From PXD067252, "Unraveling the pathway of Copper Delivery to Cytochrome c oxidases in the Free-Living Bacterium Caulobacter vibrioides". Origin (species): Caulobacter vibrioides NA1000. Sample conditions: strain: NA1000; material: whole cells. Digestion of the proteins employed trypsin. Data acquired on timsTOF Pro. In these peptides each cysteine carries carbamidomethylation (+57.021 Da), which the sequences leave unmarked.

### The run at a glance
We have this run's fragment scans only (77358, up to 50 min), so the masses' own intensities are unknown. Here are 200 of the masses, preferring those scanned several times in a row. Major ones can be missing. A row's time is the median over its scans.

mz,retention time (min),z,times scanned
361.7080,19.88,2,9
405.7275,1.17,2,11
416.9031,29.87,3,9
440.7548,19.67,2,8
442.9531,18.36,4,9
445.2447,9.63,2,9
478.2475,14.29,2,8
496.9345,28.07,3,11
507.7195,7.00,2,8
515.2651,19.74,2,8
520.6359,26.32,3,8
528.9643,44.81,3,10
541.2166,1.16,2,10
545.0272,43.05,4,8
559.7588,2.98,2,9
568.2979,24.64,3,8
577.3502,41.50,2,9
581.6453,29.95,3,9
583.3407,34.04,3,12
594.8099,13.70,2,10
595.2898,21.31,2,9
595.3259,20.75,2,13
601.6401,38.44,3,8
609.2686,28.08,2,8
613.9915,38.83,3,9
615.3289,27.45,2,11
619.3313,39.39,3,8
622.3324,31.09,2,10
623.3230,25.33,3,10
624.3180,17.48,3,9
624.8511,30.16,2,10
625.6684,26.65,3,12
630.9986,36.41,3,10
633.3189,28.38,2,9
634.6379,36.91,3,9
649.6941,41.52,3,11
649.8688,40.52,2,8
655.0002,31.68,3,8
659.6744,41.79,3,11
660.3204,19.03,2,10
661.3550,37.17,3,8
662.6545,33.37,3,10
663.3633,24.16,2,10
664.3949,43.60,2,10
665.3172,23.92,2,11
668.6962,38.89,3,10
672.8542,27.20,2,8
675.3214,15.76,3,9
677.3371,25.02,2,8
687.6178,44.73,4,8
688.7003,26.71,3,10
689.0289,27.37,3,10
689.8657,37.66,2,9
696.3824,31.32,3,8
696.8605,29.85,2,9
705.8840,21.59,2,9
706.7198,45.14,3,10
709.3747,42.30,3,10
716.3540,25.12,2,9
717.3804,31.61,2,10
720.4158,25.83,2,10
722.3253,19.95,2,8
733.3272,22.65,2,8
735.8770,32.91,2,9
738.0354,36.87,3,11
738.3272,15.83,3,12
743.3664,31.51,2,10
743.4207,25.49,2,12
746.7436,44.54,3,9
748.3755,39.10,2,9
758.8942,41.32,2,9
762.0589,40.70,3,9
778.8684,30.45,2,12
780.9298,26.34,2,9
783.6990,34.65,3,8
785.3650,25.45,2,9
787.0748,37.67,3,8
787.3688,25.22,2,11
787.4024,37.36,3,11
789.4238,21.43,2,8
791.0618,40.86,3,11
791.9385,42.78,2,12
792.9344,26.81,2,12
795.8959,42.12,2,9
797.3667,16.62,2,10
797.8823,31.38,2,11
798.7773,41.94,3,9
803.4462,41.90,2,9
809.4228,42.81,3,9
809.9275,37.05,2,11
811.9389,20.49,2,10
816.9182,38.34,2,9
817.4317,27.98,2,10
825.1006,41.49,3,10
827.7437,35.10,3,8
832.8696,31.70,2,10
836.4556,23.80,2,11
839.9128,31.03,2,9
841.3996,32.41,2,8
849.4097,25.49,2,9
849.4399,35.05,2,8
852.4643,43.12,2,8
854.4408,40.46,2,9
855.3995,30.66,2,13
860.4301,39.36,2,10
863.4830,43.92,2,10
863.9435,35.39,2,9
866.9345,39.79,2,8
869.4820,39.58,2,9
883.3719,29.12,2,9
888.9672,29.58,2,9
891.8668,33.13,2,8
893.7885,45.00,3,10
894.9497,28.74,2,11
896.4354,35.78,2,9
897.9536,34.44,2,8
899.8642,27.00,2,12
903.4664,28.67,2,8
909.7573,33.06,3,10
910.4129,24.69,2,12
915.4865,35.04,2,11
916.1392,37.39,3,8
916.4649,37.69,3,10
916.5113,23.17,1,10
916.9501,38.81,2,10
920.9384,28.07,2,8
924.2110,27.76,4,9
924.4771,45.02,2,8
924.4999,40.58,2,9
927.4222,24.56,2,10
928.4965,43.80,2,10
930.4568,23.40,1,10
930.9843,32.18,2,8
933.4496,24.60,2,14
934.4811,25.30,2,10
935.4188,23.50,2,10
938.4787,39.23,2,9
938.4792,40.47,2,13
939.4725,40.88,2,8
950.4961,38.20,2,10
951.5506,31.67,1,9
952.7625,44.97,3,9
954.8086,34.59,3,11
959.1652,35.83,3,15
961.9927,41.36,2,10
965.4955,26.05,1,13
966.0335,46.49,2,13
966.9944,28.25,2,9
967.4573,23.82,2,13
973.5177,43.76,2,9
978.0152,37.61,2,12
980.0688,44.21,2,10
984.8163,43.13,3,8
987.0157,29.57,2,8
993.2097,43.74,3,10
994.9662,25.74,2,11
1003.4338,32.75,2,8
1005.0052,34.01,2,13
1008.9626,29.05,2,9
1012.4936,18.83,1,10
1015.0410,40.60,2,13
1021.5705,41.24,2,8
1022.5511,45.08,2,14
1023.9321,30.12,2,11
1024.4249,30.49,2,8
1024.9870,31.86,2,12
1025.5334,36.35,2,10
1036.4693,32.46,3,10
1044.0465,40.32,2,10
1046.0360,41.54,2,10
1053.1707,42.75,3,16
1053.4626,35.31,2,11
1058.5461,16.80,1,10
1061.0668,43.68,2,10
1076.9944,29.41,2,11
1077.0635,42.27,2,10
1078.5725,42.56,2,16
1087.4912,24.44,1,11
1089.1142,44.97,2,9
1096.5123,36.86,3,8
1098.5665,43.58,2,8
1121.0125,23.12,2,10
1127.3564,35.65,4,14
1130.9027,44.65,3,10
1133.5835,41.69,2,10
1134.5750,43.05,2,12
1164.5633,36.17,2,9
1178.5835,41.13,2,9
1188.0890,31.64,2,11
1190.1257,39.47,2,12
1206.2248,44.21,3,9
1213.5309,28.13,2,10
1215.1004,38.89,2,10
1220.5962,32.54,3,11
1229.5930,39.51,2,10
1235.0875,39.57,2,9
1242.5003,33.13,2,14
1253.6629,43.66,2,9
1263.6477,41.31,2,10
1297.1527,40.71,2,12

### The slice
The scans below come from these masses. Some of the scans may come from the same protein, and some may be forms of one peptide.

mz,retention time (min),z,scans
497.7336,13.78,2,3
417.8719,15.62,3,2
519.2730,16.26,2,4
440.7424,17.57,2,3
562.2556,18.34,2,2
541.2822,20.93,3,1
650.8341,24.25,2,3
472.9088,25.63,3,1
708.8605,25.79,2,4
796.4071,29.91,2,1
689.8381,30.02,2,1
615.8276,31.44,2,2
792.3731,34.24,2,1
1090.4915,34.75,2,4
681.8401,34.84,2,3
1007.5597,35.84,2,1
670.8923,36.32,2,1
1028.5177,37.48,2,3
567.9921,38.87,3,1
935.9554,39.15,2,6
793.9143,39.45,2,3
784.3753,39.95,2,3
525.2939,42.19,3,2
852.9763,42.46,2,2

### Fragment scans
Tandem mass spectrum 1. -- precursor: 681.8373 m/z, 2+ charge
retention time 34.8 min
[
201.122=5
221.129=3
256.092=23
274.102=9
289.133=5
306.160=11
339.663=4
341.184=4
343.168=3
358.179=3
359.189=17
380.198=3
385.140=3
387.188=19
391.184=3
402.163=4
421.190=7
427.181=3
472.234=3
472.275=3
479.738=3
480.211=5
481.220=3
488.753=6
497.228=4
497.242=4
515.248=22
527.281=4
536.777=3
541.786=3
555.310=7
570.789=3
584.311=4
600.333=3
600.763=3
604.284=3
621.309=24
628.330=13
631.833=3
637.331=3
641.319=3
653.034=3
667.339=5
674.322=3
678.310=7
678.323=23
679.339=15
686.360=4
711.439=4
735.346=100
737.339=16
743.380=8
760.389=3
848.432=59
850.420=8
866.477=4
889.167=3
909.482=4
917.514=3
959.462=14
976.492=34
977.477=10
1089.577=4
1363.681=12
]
Best candidate: GTDIQLGGSIDMR (high, 99%)
Fragment annotation: 735.346 y7, 848.432 y8, 976.492 y9, 621.309 y5, 678.323 y6, 256.092 b3-H2O, 515.248 b5, 387.188 b4, 959.462 y9-NH3, 628.330 b6, 306.160 y2, 274.102 b3, 421.190 y3, 488.753 y9(2+), 667.339 b7-H2O, 289.133 y2-NH3, 201.122 int. SI, 497.242 b5-H2O, 339.663 y6(2+), 1089.577 y10, 600.333 a6, 604.284 y5-NH3, 479.738 y9-H2O(2+), 536.777 y10-NH3(2+)

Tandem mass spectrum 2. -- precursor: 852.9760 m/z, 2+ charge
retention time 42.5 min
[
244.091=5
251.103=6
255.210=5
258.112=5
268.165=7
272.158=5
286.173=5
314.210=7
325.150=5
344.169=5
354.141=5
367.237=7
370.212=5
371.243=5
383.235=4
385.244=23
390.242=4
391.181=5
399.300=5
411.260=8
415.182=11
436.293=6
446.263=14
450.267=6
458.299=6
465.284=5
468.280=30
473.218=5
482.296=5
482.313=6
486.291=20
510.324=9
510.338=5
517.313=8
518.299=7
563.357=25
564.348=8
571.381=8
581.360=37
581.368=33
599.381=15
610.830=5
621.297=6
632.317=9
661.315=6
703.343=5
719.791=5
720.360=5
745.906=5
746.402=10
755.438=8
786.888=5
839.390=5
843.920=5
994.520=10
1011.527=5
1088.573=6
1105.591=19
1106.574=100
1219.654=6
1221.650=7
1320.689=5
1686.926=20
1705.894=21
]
Best candidate: TLVATLPTYLN(+0.98)ALEGK (fairly high, 85%)
Fragment annotation: 1106.574 y10, 581.368 b6-H2O, 468.280 b5-H2O, 385.244 b4, 486.291 b5, 599.381 b6, 446.263 y4, 632.317 y6, 571.381 a6, 268.165 int. ATL-H2O, 367.237 b4-H2O, 314.210 b3, 1219.654 y11, 1088.573 y10-H2O, 458.299 a5, 661.315 int. PTYLN(+0.98)A, 286.173 int. ATL, 272.158 int. VAT, 745.906 y14(2+), 1320.689 y12

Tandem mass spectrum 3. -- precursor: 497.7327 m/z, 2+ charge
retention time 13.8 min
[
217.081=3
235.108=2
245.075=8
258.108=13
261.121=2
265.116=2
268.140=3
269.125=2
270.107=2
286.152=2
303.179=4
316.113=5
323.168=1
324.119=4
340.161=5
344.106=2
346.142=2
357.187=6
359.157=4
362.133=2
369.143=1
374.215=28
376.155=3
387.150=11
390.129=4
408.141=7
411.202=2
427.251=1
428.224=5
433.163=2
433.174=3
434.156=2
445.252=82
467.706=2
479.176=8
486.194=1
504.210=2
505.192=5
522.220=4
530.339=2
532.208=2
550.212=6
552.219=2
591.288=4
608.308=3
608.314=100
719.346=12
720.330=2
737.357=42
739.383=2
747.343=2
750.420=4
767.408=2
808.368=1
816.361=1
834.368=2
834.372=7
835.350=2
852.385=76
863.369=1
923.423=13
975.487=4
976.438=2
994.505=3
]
Best candidate: AADEYAAQR (high, 99%)
Fragment annotation: 608.314 y5, 445.252 y4, 852.385 y7, 737.357 y6, 374.215 y3, 923.423 y8, 258.108 b3, 719.346 y6-H2O, 387.150 b4, 479.176 int. ADEY, 245.075 int. DE, 408.141 int. DEY, 834.372 y7-H2O, 550.212 b5, 357.187 y3-NH3, 316.113 int. ADE, 428.224 y4-NH3, 303.179 y2, 522.220 a5, 390.129 int. DEY-H2O, 359.157 a4, 591.288 y5-NH3, 217.081 int. DE-CO, 532.208 b5-H2O, 286.152 y2-NH3, 835.350 y7-NH3, 720.330 y6-NH3, 235.108 int. YA, 369.143 b4-H2O

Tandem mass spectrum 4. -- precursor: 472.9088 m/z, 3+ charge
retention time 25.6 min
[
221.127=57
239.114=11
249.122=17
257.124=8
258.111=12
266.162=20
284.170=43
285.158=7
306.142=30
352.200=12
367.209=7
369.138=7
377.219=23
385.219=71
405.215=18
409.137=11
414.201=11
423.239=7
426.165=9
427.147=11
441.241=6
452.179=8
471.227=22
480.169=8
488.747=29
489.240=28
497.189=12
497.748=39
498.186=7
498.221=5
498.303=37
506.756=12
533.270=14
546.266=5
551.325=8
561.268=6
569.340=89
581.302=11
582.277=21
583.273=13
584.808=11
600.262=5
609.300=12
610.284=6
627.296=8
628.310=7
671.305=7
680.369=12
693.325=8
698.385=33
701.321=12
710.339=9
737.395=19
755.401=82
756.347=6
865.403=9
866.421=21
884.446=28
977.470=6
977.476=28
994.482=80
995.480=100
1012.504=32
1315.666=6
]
Best candidate: TFGVQEGEAITHK (high, 99%)
Fragment annotation: 995.480 y9-NH3, 569.340 y5, 755.401 y7, 994.482 y9-H2O, 385.219 y3, 221.127 a2, 284.170 y2, 497.748 y9-H2O(2+), 498.303 y4, 698.385 y6, 1012.504 y9, 306.142 b3, 884.446 y8, 377.219 a4, 866.421 y8-H2O, 266.162 y2-H2O, 737.395 y7-H2O, 405.215 b4, 249.122 b2, 533.270 b5, 680.369 y6-H2O, 506.756 y9(2+), 701.321 b7-H2O, 352.200 int. ITH, 239.114 int. TH, 414.201 int. GVQE, 584.808 y11(2+), 551.325 y5-H2O, 627.296 b12-NH3(2+), 367.209 y3-H2O, 1315.666 y12

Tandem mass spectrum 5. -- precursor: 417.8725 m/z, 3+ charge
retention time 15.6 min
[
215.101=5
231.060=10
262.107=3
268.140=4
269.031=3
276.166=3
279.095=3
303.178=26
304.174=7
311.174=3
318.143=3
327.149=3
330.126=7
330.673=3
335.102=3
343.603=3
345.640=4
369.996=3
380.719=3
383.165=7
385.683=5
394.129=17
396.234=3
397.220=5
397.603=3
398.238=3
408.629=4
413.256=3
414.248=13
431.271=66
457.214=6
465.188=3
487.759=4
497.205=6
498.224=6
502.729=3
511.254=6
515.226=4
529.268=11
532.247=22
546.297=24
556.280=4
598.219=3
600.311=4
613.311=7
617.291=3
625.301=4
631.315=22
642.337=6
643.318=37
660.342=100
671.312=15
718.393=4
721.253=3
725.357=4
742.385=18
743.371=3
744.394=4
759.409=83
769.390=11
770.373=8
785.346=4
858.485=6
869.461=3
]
Best candidate: YDDVVNDQRK (high, 99%)
Fragment annotation: 660.342 y5, 759.409 y6, 431.271 y3, 643.318 y5-NH3, 546.297 y4, 742.385 y6-NH3, 394.129 b3, 414.248 y3-NH3, 529.268 y4-NH3, 231.060 int. DD, 330.126 int. DDV, 858.485 y7, 642.337 y5-H2O, 215.101 int. DV, 330.673 y5(2+), 279.095 b2

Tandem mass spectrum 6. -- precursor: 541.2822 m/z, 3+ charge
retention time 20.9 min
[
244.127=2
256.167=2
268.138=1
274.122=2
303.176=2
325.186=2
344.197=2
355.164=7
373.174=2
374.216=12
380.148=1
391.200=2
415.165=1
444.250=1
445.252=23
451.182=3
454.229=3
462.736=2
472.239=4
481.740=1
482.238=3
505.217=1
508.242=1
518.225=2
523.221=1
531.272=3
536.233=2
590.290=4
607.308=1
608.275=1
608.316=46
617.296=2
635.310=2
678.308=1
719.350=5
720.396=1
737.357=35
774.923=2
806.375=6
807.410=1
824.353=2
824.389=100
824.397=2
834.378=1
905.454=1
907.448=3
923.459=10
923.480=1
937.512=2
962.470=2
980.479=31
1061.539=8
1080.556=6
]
Relative to scan 3, this peptide measures about 627.37 Da heavier. Shared peaks include scan 3's y2, y3, y4, y5 and y6.
Best candidate: ERITKAADEYAAQR (fairly high, 90%)
Fragment annotation: 608.316 y5, 737.357 y6, 445.252 y4, 374.216 y3, 719.350 y6-H2O, 303.176 y2, 268.138 b2-H2O, 834.378 y7-H2O

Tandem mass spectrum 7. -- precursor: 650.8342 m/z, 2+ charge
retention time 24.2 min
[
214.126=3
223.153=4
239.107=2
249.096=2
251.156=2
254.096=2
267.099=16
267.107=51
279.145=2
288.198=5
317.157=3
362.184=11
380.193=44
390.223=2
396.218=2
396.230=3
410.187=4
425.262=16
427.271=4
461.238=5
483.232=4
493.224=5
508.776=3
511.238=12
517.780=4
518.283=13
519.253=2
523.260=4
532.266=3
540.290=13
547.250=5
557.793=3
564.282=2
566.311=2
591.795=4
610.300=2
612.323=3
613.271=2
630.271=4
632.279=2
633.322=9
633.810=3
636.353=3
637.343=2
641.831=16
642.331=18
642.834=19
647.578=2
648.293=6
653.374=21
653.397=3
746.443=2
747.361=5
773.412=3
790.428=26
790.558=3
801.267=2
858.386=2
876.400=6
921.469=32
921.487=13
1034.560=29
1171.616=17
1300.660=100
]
Best candidate: EHLMHLDHLR (high, 99%)
Fragment annotation: 1300.660 precursor, 267.107 b2, 380.193 b3, 921.469 y7, 1034.560 y8, 790.428 y6, 653.374 y5, 642.834 precursor-NH3(2+) isotope, 642.331 precursor-NH3(2+), 1171.616 y9, 425.262 y3, 641.831 precursor-H2O(2+), 540.290 y4, 511.238 b4, 362.184 b3-H2O, 876.400 b7, 648.293 b5, 288.198 y2, 461.238 y7(2+), 493.224 b4-H2O, 630.271 b5-H2O, 523.260 y4-NH3, 517.780 y8(2+), 773.412 y6-NH3, 508.776 y8-H2O(2+), 636.353 y5-NH3, 519.253 int. HLMH, 249.096 b2-H2O, 858.386 b7-H2O

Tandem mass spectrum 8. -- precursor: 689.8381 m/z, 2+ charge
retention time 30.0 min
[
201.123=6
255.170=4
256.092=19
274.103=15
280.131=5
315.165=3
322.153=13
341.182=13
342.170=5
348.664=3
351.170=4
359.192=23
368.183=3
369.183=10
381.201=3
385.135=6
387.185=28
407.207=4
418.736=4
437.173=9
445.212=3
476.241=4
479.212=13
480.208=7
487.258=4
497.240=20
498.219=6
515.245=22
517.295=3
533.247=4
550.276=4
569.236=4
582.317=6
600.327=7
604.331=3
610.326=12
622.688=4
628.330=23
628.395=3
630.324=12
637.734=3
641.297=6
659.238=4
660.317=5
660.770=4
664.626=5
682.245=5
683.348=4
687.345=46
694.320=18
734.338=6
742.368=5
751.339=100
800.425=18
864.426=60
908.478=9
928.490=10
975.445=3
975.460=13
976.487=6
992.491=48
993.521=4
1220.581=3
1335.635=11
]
Compared with scan 1, this peptide measures about 16.00 Da heavier. Recurring here: that scan's b3, b4, b5 and b6. Shifted by that mass: scan 1's y2 to 322.153, y6 to 694.320, y7 to 751.339, y8 to 864.426, y9 to 992.491.
Best candidate: GTDIQLGGSIDM(+15.99)R (high, 99%)
Fragment annotation: 751.339 y7, 864.426 y8, 992.491 y9, 687.345 y7-CH4SO, 387.185 b4, 359.192 a4, 628.330 b6, 515.245 b5, 497.240 b5-H2O, 256.092 b3-H2O, 800.425 y8-CH4SO, 694.320 y6, 274.103 b3, 975.460 y9-NH3, 322.153 y2, 610.326 b6-H2O, 630.324 y6-CH4SO, 369.183 b4-H2O, 437.173 y3, 498.219 b5-NH3, 201.123 int. SI, 742.368 b8, 550.276 y4, 533.247 y4-NH3, 315.165 int. LGGS, 1220.581 y11

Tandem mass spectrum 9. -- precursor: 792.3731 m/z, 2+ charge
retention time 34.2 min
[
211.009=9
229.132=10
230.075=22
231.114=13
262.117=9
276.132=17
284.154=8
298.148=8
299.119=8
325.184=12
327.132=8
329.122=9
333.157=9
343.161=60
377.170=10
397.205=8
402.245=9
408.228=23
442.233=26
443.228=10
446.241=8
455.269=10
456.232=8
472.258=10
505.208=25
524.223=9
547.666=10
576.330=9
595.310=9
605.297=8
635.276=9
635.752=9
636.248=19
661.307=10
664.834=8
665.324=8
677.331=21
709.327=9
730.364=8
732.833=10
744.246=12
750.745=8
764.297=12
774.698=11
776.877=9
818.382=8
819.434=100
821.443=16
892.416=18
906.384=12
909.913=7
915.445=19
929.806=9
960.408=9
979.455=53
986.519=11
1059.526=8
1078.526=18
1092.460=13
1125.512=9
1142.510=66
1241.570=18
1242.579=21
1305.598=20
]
Best candidate: DNLVYSVDEM(+15.99)VQR (high, 99%)
Fragment annotation: 1142.510 y9, 343.161 b3, 979.455 y8, 442.233 b4, 230.075 b2, 1242.579 y10 isotope, 915.445 y8-CH4SO, 1241.570 y10, 892.416 y7, 661.307 y5-NH3, 402.245 y3, 605.297 b5

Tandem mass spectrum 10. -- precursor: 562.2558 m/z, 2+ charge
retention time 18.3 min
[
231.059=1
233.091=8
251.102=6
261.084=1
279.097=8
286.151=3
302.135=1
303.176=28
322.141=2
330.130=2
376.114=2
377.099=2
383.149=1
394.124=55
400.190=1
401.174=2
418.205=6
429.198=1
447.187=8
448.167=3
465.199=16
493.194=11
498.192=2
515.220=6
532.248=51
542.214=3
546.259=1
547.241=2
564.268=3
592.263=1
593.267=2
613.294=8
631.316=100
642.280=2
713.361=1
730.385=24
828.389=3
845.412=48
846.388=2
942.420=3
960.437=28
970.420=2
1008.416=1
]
Compared with scan 5, the neutral mass is about 128.10 Da lighter. The peaks in common include that scan's b2 and b3. Moved by the same mass: scan 5's y3 to 303.176 (y2 here), y4 to 418.205 (y3 here), y5 to 532.248 (y4 here), y6 to 631.316 (y5 here), y7 to 730.385 (y6 here).
Best candidate: YDDVVNDQR (high, 99%)
Fragment annotation: 631.316 y5, 394.124 b3, 532.248 y4, 845.412 y7, 960.437 y8, 303.176 y2, 730.385 y6, 465.199 a4, 493.194 b4, 279.097 b2, 418.205 y3, 515.220 y4-NH3, 251.102 a2, 828.389 y7-NH3, 942.420 y8-H2O, 564.268 a5, 286.151 y2-NH3, 330.130 int. DDV, 376.114 b3-H2O, 401.174 y3-NH3, 592.263 b5, 429.198 int. DDVV, 400.190 y3-H2O, 713.361 y6-NH3, 231.059 int. DD, 261.084 b2-H2O

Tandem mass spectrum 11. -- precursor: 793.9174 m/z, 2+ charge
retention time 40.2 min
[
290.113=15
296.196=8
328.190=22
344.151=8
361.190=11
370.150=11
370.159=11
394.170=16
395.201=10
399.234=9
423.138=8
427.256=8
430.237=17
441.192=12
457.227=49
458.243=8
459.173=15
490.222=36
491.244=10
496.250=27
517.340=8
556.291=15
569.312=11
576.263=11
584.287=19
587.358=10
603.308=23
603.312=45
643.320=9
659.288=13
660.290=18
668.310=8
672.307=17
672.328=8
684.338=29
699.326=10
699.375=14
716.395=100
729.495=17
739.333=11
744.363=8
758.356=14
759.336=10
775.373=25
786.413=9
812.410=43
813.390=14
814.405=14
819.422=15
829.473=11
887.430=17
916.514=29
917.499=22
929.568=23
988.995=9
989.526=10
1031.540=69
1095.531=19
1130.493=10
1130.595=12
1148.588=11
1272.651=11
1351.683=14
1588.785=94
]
Best candidate: IVDEVDSILIDEAR (high, 99%)
Fragment annotation: 716.395 y6, 1031.540 y9, 457.227 b4, 603.312 y5, 490.222 y4, 916.514 y8, 328.190 b3, 459.173 int. DEVD, 556.291 b5, 699.375 y6-NH3, 758.356 b7, 1130.595 y10, 829.473 y7

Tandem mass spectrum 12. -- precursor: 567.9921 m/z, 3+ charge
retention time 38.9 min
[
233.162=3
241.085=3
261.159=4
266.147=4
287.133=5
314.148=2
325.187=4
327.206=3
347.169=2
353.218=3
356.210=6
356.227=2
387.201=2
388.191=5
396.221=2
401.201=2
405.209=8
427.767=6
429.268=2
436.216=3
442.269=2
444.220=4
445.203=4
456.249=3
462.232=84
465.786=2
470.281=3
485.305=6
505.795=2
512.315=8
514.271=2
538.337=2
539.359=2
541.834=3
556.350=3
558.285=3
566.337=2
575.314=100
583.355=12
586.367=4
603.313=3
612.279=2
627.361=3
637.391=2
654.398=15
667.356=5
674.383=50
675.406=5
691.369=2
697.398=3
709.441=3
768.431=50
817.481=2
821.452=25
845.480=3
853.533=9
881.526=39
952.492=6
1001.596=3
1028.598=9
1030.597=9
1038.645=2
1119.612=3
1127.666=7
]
Best candidate: KAQALAAGGLFVLGTER (high, 99%)
Fragment annotation: 575.314 y5, 462.232 y4, 768.431 b9, 674.383 y6, 881.526 b10, 821.452 y7, 654.398 b7, 583.355 b6, 1028.598 b11, 512.315 b5, 405.209 y3, 1127.666 b12, 356.210 b8(2+), 287.133 y2-NH3, 444.220 y4-H2O, 445.203 y4-NH3, 261.159 int. LF, 558.285 y5-NH3, 1119.612 y11, 387.201 y3-H2O, 401.201 int. LGTE, 505.795 b11-H2O(2+), 566.337 b6-NH3

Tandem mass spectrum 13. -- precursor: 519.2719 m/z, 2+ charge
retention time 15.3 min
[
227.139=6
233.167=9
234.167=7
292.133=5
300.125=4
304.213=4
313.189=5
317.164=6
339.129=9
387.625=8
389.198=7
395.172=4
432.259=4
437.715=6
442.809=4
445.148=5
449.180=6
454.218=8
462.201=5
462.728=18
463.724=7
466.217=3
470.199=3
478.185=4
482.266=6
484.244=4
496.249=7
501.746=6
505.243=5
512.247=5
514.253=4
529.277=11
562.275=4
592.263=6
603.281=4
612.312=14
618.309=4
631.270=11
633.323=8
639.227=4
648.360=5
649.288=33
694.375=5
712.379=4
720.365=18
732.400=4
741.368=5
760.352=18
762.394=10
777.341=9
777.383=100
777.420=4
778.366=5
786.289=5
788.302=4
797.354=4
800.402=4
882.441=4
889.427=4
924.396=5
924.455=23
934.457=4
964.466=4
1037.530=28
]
Best candidate: LFGSSNERK (high, 99%)
Fragment annotation: 777.383 y7, 924.455 y8, 720.365 y6, 462.728 y8(2+), 760.352 y7-NH3, 529.277 y4-NH3, 233.167 a2, 633.323 y5, 454.218 y8-NH3(2+), 389.198 y7(2+), 317.164 y5(2+), 432.259 y3

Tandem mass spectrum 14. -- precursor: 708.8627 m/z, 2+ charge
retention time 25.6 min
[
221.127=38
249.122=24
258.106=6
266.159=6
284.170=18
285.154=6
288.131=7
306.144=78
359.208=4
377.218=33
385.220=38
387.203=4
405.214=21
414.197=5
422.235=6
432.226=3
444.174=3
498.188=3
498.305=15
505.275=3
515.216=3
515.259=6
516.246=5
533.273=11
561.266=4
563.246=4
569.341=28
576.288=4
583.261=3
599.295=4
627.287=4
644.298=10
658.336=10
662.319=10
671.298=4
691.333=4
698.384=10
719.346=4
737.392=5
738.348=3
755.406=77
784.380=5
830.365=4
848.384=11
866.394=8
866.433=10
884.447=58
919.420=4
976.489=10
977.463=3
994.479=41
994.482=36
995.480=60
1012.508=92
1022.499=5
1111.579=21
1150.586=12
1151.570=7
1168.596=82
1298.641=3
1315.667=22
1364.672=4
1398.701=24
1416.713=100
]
Same neutral mass as scan 4, at another charge and at about the same time. The peaks in common include that scan's y3, y4, y5, y6, y7, y8, y9 and y12.
Best candidate: TFGVQEGEAITHK (high, 99%)
Fragment annotation: 1416.713 precursor, 1012.508 y9, 1168.596 y11, 306.144 b3, 755.406 y7, 995.480 y9-NH3, 884.447 y8, 385.220 y3, 221.127 a2, 377.218 a4, 569.341 y5, 249.122 b2, 1315.667 y12, 1111.579 y10, 405.214 b4, 284.170 y2, 498.305 y4, 1150.586 y11-H2O, 533.273 b5, 848.384 b8, 866.433 y8-H2O, 658.336 y12(2+), 644.298 b6-H2O, 698.384 y6, 662.319 b6, 1151.570 y11-NH3, 515.259 b5-H2O, 285.154 int. GVQ, 414.197 int. GVQE, 516.246 b5-NH3, 737.392 y7-H2O, 387.203 b4-H2O, 830.365 b8-H2O, 919.420 b9, 576.288 y11-NH3(2+), 432.226 int. FGVQ, 505.275 a5, 1298.641 y12-NH3, 444.174 int. QEGE

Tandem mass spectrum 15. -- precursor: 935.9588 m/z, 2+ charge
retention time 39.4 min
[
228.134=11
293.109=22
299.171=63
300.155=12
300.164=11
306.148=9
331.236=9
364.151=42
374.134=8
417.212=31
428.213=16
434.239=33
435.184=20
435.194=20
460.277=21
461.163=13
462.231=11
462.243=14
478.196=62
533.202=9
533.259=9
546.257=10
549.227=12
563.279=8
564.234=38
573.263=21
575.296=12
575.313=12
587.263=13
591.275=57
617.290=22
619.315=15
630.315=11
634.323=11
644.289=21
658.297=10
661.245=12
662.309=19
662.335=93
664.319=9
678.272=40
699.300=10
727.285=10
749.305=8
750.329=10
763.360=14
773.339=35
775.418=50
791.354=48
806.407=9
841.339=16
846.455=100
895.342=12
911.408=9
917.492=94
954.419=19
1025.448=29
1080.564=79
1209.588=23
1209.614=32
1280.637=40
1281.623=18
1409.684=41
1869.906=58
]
Best candidate: INAYEAEYAALSDEALK (high, 99%)
Fragment annotation: 846.455 y8, 917.492 y9, 662.335 y6, 1080.564 y10, 299.171 b3, 478.196 int. NAYE, 591.275 b5, 775.418 y7, 791.354 b7, 364.151 int. AYE, 1409.684 y13, 1280.637 y12, 773.339 b7-H2O, 434.239 a4, 1025.448 b9, 1209.588 b11, 460.277 y4, 573.263 b5-H2O, 435.184 int. AYEA, 954.419 b8, 662.309 b6, 763.360 a7, 575.296 y5, 462.231 b4, 228.134 b2, 331.236 y3, 563.279 a5

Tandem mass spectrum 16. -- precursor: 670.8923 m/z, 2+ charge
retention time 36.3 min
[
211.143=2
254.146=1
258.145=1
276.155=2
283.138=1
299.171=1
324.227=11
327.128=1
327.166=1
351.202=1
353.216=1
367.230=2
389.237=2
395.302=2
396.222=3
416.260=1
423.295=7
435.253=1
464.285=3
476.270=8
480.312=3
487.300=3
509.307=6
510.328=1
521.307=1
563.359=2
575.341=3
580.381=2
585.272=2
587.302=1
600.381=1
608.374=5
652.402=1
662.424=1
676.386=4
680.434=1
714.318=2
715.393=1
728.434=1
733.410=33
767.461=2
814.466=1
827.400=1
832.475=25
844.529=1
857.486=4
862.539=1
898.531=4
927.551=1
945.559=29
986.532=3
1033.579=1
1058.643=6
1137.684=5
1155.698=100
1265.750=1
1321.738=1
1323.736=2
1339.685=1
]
Best candidate: GQPILVGTVSIEK (high, 99%)
Fragment annotation: 1155.698 y11, 733.410 y7, 945.559 y9, 832.475 y8, 324.227 int. PIL, 476.270 y4, 423.295 int. PILV, 509.307 b5, 1058.643 y10, 608.374 b6, 1137.684 y11-H2O, 676.386 y6, 575.341 y5, 396.222 b4, 211.143 int. PI, 276.155 y2, 389.237 y3, 580.381 a6, 283.138 b3, 927.551 y9-H2O, 1265.750 y12-H2O, 258.145 y2-H2O, 715.393 y7-H2O, 521.307 y10-NH3(2+), 814.466 y8-H2O
Probable co-eluting peptide: AAQGASHVIVVKPGESLVLLESHEGR [z=4] - 585.272 y5, 714.318 y6, 827.400 y7, 1033.579 b11

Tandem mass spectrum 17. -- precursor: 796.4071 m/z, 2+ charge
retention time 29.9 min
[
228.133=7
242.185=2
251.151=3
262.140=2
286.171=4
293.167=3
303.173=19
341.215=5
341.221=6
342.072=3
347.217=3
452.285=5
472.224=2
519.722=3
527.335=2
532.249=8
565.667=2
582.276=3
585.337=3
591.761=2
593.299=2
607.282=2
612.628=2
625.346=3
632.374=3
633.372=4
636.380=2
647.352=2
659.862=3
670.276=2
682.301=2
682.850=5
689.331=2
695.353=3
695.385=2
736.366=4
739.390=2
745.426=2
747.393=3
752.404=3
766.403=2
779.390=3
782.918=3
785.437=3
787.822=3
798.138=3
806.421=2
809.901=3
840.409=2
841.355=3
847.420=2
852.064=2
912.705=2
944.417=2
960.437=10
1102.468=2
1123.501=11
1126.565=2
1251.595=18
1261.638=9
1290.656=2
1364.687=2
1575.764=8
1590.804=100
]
Relative to scan 10, this peptide measures about 468.30 Da heavier. Recurring here: scan 10's y2, y4 and y8. Shifted by that mass: scan 10's b2 to 747.393 (b6 here).
Best candidate: NLLKYDDVVNDQR (high, 99%)
Fragment annotation: 303.173 y2, 1251.595 y10, 1123.501 y9, 960.437 y8, 532.249 y4, 228.133 b2, 341.221 b3, 452.285 b4-NH3, 682.850 y11(2+), 747.393 b6, 632.374 b5, 739.390 y12(2+), 1364.687 y11

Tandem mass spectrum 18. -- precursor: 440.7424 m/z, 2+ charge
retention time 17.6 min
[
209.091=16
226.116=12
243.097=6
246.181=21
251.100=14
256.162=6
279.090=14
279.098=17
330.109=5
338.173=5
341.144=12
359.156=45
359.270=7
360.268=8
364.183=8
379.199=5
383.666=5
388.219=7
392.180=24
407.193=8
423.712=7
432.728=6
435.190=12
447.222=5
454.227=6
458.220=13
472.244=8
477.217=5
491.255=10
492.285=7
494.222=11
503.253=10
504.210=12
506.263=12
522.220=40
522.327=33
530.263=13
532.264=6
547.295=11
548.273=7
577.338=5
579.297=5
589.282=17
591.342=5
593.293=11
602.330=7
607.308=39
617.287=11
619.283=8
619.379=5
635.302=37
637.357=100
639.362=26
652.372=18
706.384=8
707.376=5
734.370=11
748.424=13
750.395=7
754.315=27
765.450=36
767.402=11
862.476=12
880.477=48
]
Best candidate: DKDYIVK (high, 99%)
Fragment annotation: 637.357 y5, 880.477 precursor, 359.156 b3, 522.220 b4, 607.308 a5, 635.302 b5, 765.450 y6, 522.327 y4, 392.180 int. DYI, 246.181 y2, 279.098 int. DY, 748.424 y6-NH3, 341.144 b3-H2O, 504.210 b4-H2O, 226.116 b2-H2O, 617.287 b5-H2O, 494.222 a4, 734.370 b6, 407.193 int. KDY, 359.270 y3

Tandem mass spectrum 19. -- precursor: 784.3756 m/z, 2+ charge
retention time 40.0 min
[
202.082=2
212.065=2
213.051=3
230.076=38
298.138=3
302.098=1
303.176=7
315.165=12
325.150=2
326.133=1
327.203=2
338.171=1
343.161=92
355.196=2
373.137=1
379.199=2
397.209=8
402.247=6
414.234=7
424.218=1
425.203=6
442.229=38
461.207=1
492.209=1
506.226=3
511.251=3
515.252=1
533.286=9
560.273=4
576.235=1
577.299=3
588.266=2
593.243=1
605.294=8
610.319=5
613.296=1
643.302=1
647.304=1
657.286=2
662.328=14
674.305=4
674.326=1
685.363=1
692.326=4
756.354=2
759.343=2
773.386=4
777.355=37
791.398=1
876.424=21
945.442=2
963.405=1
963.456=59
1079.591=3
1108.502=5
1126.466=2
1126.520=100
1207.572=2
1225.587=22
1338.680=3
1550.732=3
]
Against scan 9, this peptide measures about 16.00 Da lighter. Shared peaks include that scan's b2, b3, b4, b5 and y3. Shifted by that mass: that scan's y7 to 876.424, y8 to 963.456, y9 to 1126.520, y10 to 1225.587.
Best candidate: DNLVYSVDEMVQR (high, 99%)
Fragment annotation: 1126.520 y9, 343.161 b3, 963.456 y8, 442.229 b4, 230.076 b2, 777.355 y6, 1225.587 y10, 876.424 y7, 662.328 y5, 315.165 a3, 533.286 y4, 605.294 b5, 414.234 a4, 303.176 y2, 402.247 y3, 425.203 b4-NH3, 1108.502 y9-H2O, 773.386 b7-H2O, 692.326 b6, 577.299 a5, 1338.680 y11, 213.051 b2-NH3, 325.150 b3-H2O, 588.266 b5-NH3, 202.082 a2, 327.203 int. NLV, 945.442 y8-H2O, 212.065 b2-H2O, 759.343 y6-H2O, 1207.572 y10-H2O, 326.133 b3-NH3, 424.218 b4-H2O, 791.398 b7, 613.296 y10(2+)

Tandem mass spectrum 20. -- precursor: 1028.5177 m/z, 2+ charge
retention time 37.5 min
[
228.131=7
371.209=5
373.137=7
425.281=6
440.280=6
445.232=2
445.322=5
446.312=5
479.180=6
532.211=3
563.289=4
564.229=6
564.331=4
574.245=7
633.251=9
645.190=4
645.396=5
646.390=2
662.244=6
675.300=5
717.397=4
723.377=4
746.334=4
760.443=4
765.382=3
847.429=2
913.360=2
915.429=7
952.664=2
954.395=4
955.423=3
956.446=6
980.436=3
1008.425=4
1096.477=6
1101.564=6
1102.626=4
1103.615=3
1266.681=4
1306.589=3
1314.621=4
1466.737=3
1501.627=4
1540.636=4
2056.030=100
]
Relative to scan 15, this peptide measures about 185.12 Da heavier. Shared peaks include that scan's b2. Shifted by that mass: that scan's y4 to 645.396 (y6 here), y9 to 1102.626 (y11 here).
Best candidate: INAYEAEYAALSDEALKGK (fairly high, 90%)
Fragment annotation: 2056.030 precursor, 228.131 b2, 574.245 b5-NH3, 1096.477 b10, 445.322 y4, 645.396 y6, 1008.425 b9-NH3, 1102.626 y11

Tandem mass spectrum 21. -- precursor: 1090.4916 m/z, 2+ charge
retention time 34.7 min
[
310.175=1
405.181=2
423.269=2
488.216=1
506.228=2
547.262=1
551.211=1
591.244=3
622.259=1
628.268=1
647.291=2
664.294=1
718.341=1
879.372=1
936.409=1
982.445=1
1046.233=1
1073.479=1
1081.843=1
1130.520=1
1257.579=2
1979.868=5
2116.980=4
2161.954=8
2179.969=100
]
Best candidate: LSGM(+15.99)TGTASTEAQEFDDIYK (fairly high, 90%)
Fragment annotation: 2179.969 precursor, 1979.868 y18, 1257.579 y10, 506.228 b5, 423.269 y3, 405.181 b4, 664.294 b7, 488.216 b5-H2O, 310.175 y2

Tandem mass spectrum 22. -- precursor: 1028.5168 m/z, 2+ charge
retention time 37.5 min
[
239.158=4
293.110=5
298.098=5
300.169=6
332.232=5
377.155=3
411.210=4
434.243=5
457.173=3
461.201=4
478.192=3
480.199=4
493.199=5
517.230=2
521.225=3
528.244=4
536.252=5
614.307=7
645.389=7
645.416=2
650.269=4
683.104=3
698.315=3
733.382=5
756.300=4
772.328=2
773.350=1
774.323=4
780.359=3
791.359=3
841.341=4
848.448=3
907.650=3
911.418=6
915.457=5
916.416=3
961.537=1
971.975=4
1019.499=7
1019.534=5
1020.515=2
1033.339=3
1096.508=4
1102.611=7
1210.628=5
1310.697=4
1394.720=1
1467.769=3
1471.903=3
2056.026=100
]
Compared with scan 15, this peptide measures about 185.12 Da heavier. Recurring here: that scan's b7. Moved by the same mass: scan 15's y4 to 645.389 (y6 here), y9 to 1102.611 (y11 here).
Best candidate: INAYEAEYAALSDEALKGK (fairly high, 90%)
Fragment annotation: 2056.026 precursor, 645.389 y6, 1102.611 y11, 733.382 y14(2+), 332.232 y3, 971.975 y18(2+), 791.359 b7, 1394.720 y13, 773.350 b7-H2O

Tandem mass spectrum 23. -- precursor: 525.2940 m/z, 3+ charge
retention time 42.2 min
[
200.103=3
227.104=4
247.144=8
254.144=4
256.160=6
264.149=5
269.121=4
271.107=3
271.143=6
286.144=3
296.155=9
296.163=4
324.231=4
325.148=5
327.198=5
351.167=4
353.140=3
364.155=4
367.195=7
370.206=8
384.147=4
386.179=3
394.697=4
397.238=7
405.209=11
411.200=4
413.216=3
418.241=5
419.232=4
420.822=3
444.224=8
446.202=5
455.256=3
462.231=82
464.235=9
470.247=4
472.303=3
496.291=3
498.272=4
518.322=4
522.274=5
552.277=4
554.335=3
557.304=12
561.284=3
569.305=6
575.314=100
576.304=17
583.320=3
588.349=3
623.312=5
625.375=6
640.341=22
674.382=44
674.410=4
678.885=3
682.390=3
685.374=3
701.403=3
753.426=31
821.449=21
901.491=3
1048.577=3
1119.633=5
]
Against scan 12, this peptide measures about 128.09 Da lighter. Recurring here: that scan's y3, y4, y5, y6 and y7. Shifted by that mass: scan 12's b6 to 455.256 (b5 here), b9 to 640.341 (b8 here), b10 to 753.426 (b9 here).
Best candidate: AQALAAGGLFVLGTER (high, 99%)
Fragment annotation: 575.314 y5, 462.231 y4, 674.382 y6, 753.426 b9, 640.341 b8, 821.449 y7, 557.304 y5-H2O, 405.209 y3, 444.224 y4-H2O, 247.144 int. FV, 367.195 b4-NH3, 271.143 b3, 623.312 b8-NH3, 678.885 y14-H2O(2+), 1048.577 y10, 200.103 b2, 455.256 b5, 583.320 b7

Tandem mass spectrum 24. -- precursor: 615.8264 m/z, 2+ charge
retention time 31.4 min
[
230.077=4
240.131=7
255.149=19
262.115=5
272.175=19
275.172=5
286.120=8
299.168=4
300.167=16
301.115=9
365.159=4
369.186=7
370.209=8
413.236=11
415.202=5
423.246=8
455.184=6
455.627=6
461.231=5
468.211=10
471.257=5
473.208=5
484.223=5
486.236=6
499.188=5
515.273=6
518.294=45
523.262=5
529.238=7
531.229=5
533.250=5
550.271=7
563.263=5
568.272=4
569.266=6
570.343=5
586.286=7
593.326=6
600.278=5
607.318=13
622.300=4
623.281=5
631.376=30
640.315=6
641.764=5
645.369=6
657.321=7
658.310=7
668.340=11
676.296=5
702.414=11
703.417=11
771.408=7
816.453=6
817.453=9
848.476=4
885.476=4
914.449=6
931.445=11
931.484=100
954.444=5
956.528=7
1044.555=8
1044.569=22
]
Best candidate: WLN(+0.98)NAIATAQK (fairly high, 85%) or WLNN(+0.98)AIATAQK (very low, 15%)
Fragment annotation (top candidate): 931.484 y9, 518.294 y5, 631.376 y6, 1044.569 y10, 272.175 a2, 300.167 b2, 607.318 precursor-NH3(2+), 702.414 y7, 301.115 int. N(+0.98)NA, 370.209 int. NAIA, 529.238 b4, 914.449 y9-NH3, 816.453 y8, 275.172 y2, 600.278 b5, 415.202 b3, 230.077 int. N(+0.98)N

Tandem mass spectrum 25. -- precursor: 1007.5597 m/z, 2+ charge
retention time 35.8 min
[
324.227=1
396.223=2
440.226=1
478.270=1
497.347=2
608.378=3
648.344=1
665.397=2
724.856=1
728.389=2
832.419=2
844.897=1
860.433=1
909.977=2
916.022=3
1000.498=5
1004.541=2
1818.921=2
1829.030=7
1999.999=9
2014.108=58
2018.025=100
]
Against scan 16, this peptide measures about 673.33 Da heavier. The peaks in common include scan 16's b4 and b6. Shifted by that mass: scan 16's y11 to 1829.030 (y17 here).
Best candidate: GQPILVGTVSIEKSEELSK (low, 60%)
Fragment annotation: 2014.108 precursor, 1829.030 y17, 608.378 b6, 396.223 b4, 665.397 b7

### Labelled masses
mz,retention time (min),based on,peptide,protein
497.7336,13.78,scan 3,AADEYAAQR,secA
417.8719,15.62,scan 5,YDDVVNDQRK,secA
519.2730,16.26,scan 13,LFGSSNERK,secA
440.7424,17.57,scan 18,DKDYIVK,secA
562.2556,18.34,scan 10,YDDVVNDQR,secA
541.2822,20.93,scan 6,ERITKAADEYAAQR,secA
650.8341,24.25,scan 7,EHLMHLDHLR,secA
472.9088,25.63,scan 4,TFGVQEGEAITHK,secA
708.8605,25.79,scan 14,TFGVQEGEAITHK,secA
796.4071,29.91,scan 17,NLLKYDDVVNDQR,secA
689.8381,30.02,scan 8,GTDIQLGGSIDM(+15.99)R,secA
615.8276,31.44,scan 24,WLN(+0.98)NAIATAQK (site uncertain),secA
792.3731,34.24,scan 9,DNLVYSVDEM(+15.99)VQR,secA
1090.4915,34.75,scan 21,LSGM(+15.99)TGTASTEAQEFDDIYK,secA
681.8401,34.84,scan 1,GTDIQLGGSIDMR,secA
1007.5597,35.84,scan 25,GQPILVGTVSIEKSEELSK (uncertain),"secA, if the peptide is right"
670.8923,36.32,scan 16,GQPILVGTVSIEK,secA
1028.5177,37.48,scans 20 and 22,INAYEAEYAALSDEALKGK,secA
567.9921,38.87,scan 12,KAQALAAGGLFVLGTER,secA
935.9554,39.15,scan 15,INAYEAEYAALSDEALK,secA
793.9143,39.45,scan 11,IVDEVDSILIDEAR,secA
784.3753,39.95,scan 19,DNLVYSVDEMVQR,secA
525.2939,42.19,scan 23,AQALAAGGLFVLGTER,secA
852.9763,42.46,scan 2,TLVATLPTYLN(+0.98)ALEGK,secA

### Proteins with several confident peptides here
- Scans 1, 2, 3, 4, 5, 6, 7, 8, 9, 10, 11, 12, 13, 14, 15, 16, 17, 18, 19, 20, 21, 22, 23 and 24: 20 peptides of Protein translocase subunit SecA (secA, B8H392). These scans cover residues 8-16, 27-45, 108-123, 188-200, 206-219, 313-319, 377-396, 439-451, 510-522, 557-573, 621-644, 656-669, 748-761 and 788-797 of its 923 residues. Scan 25 may belong here too.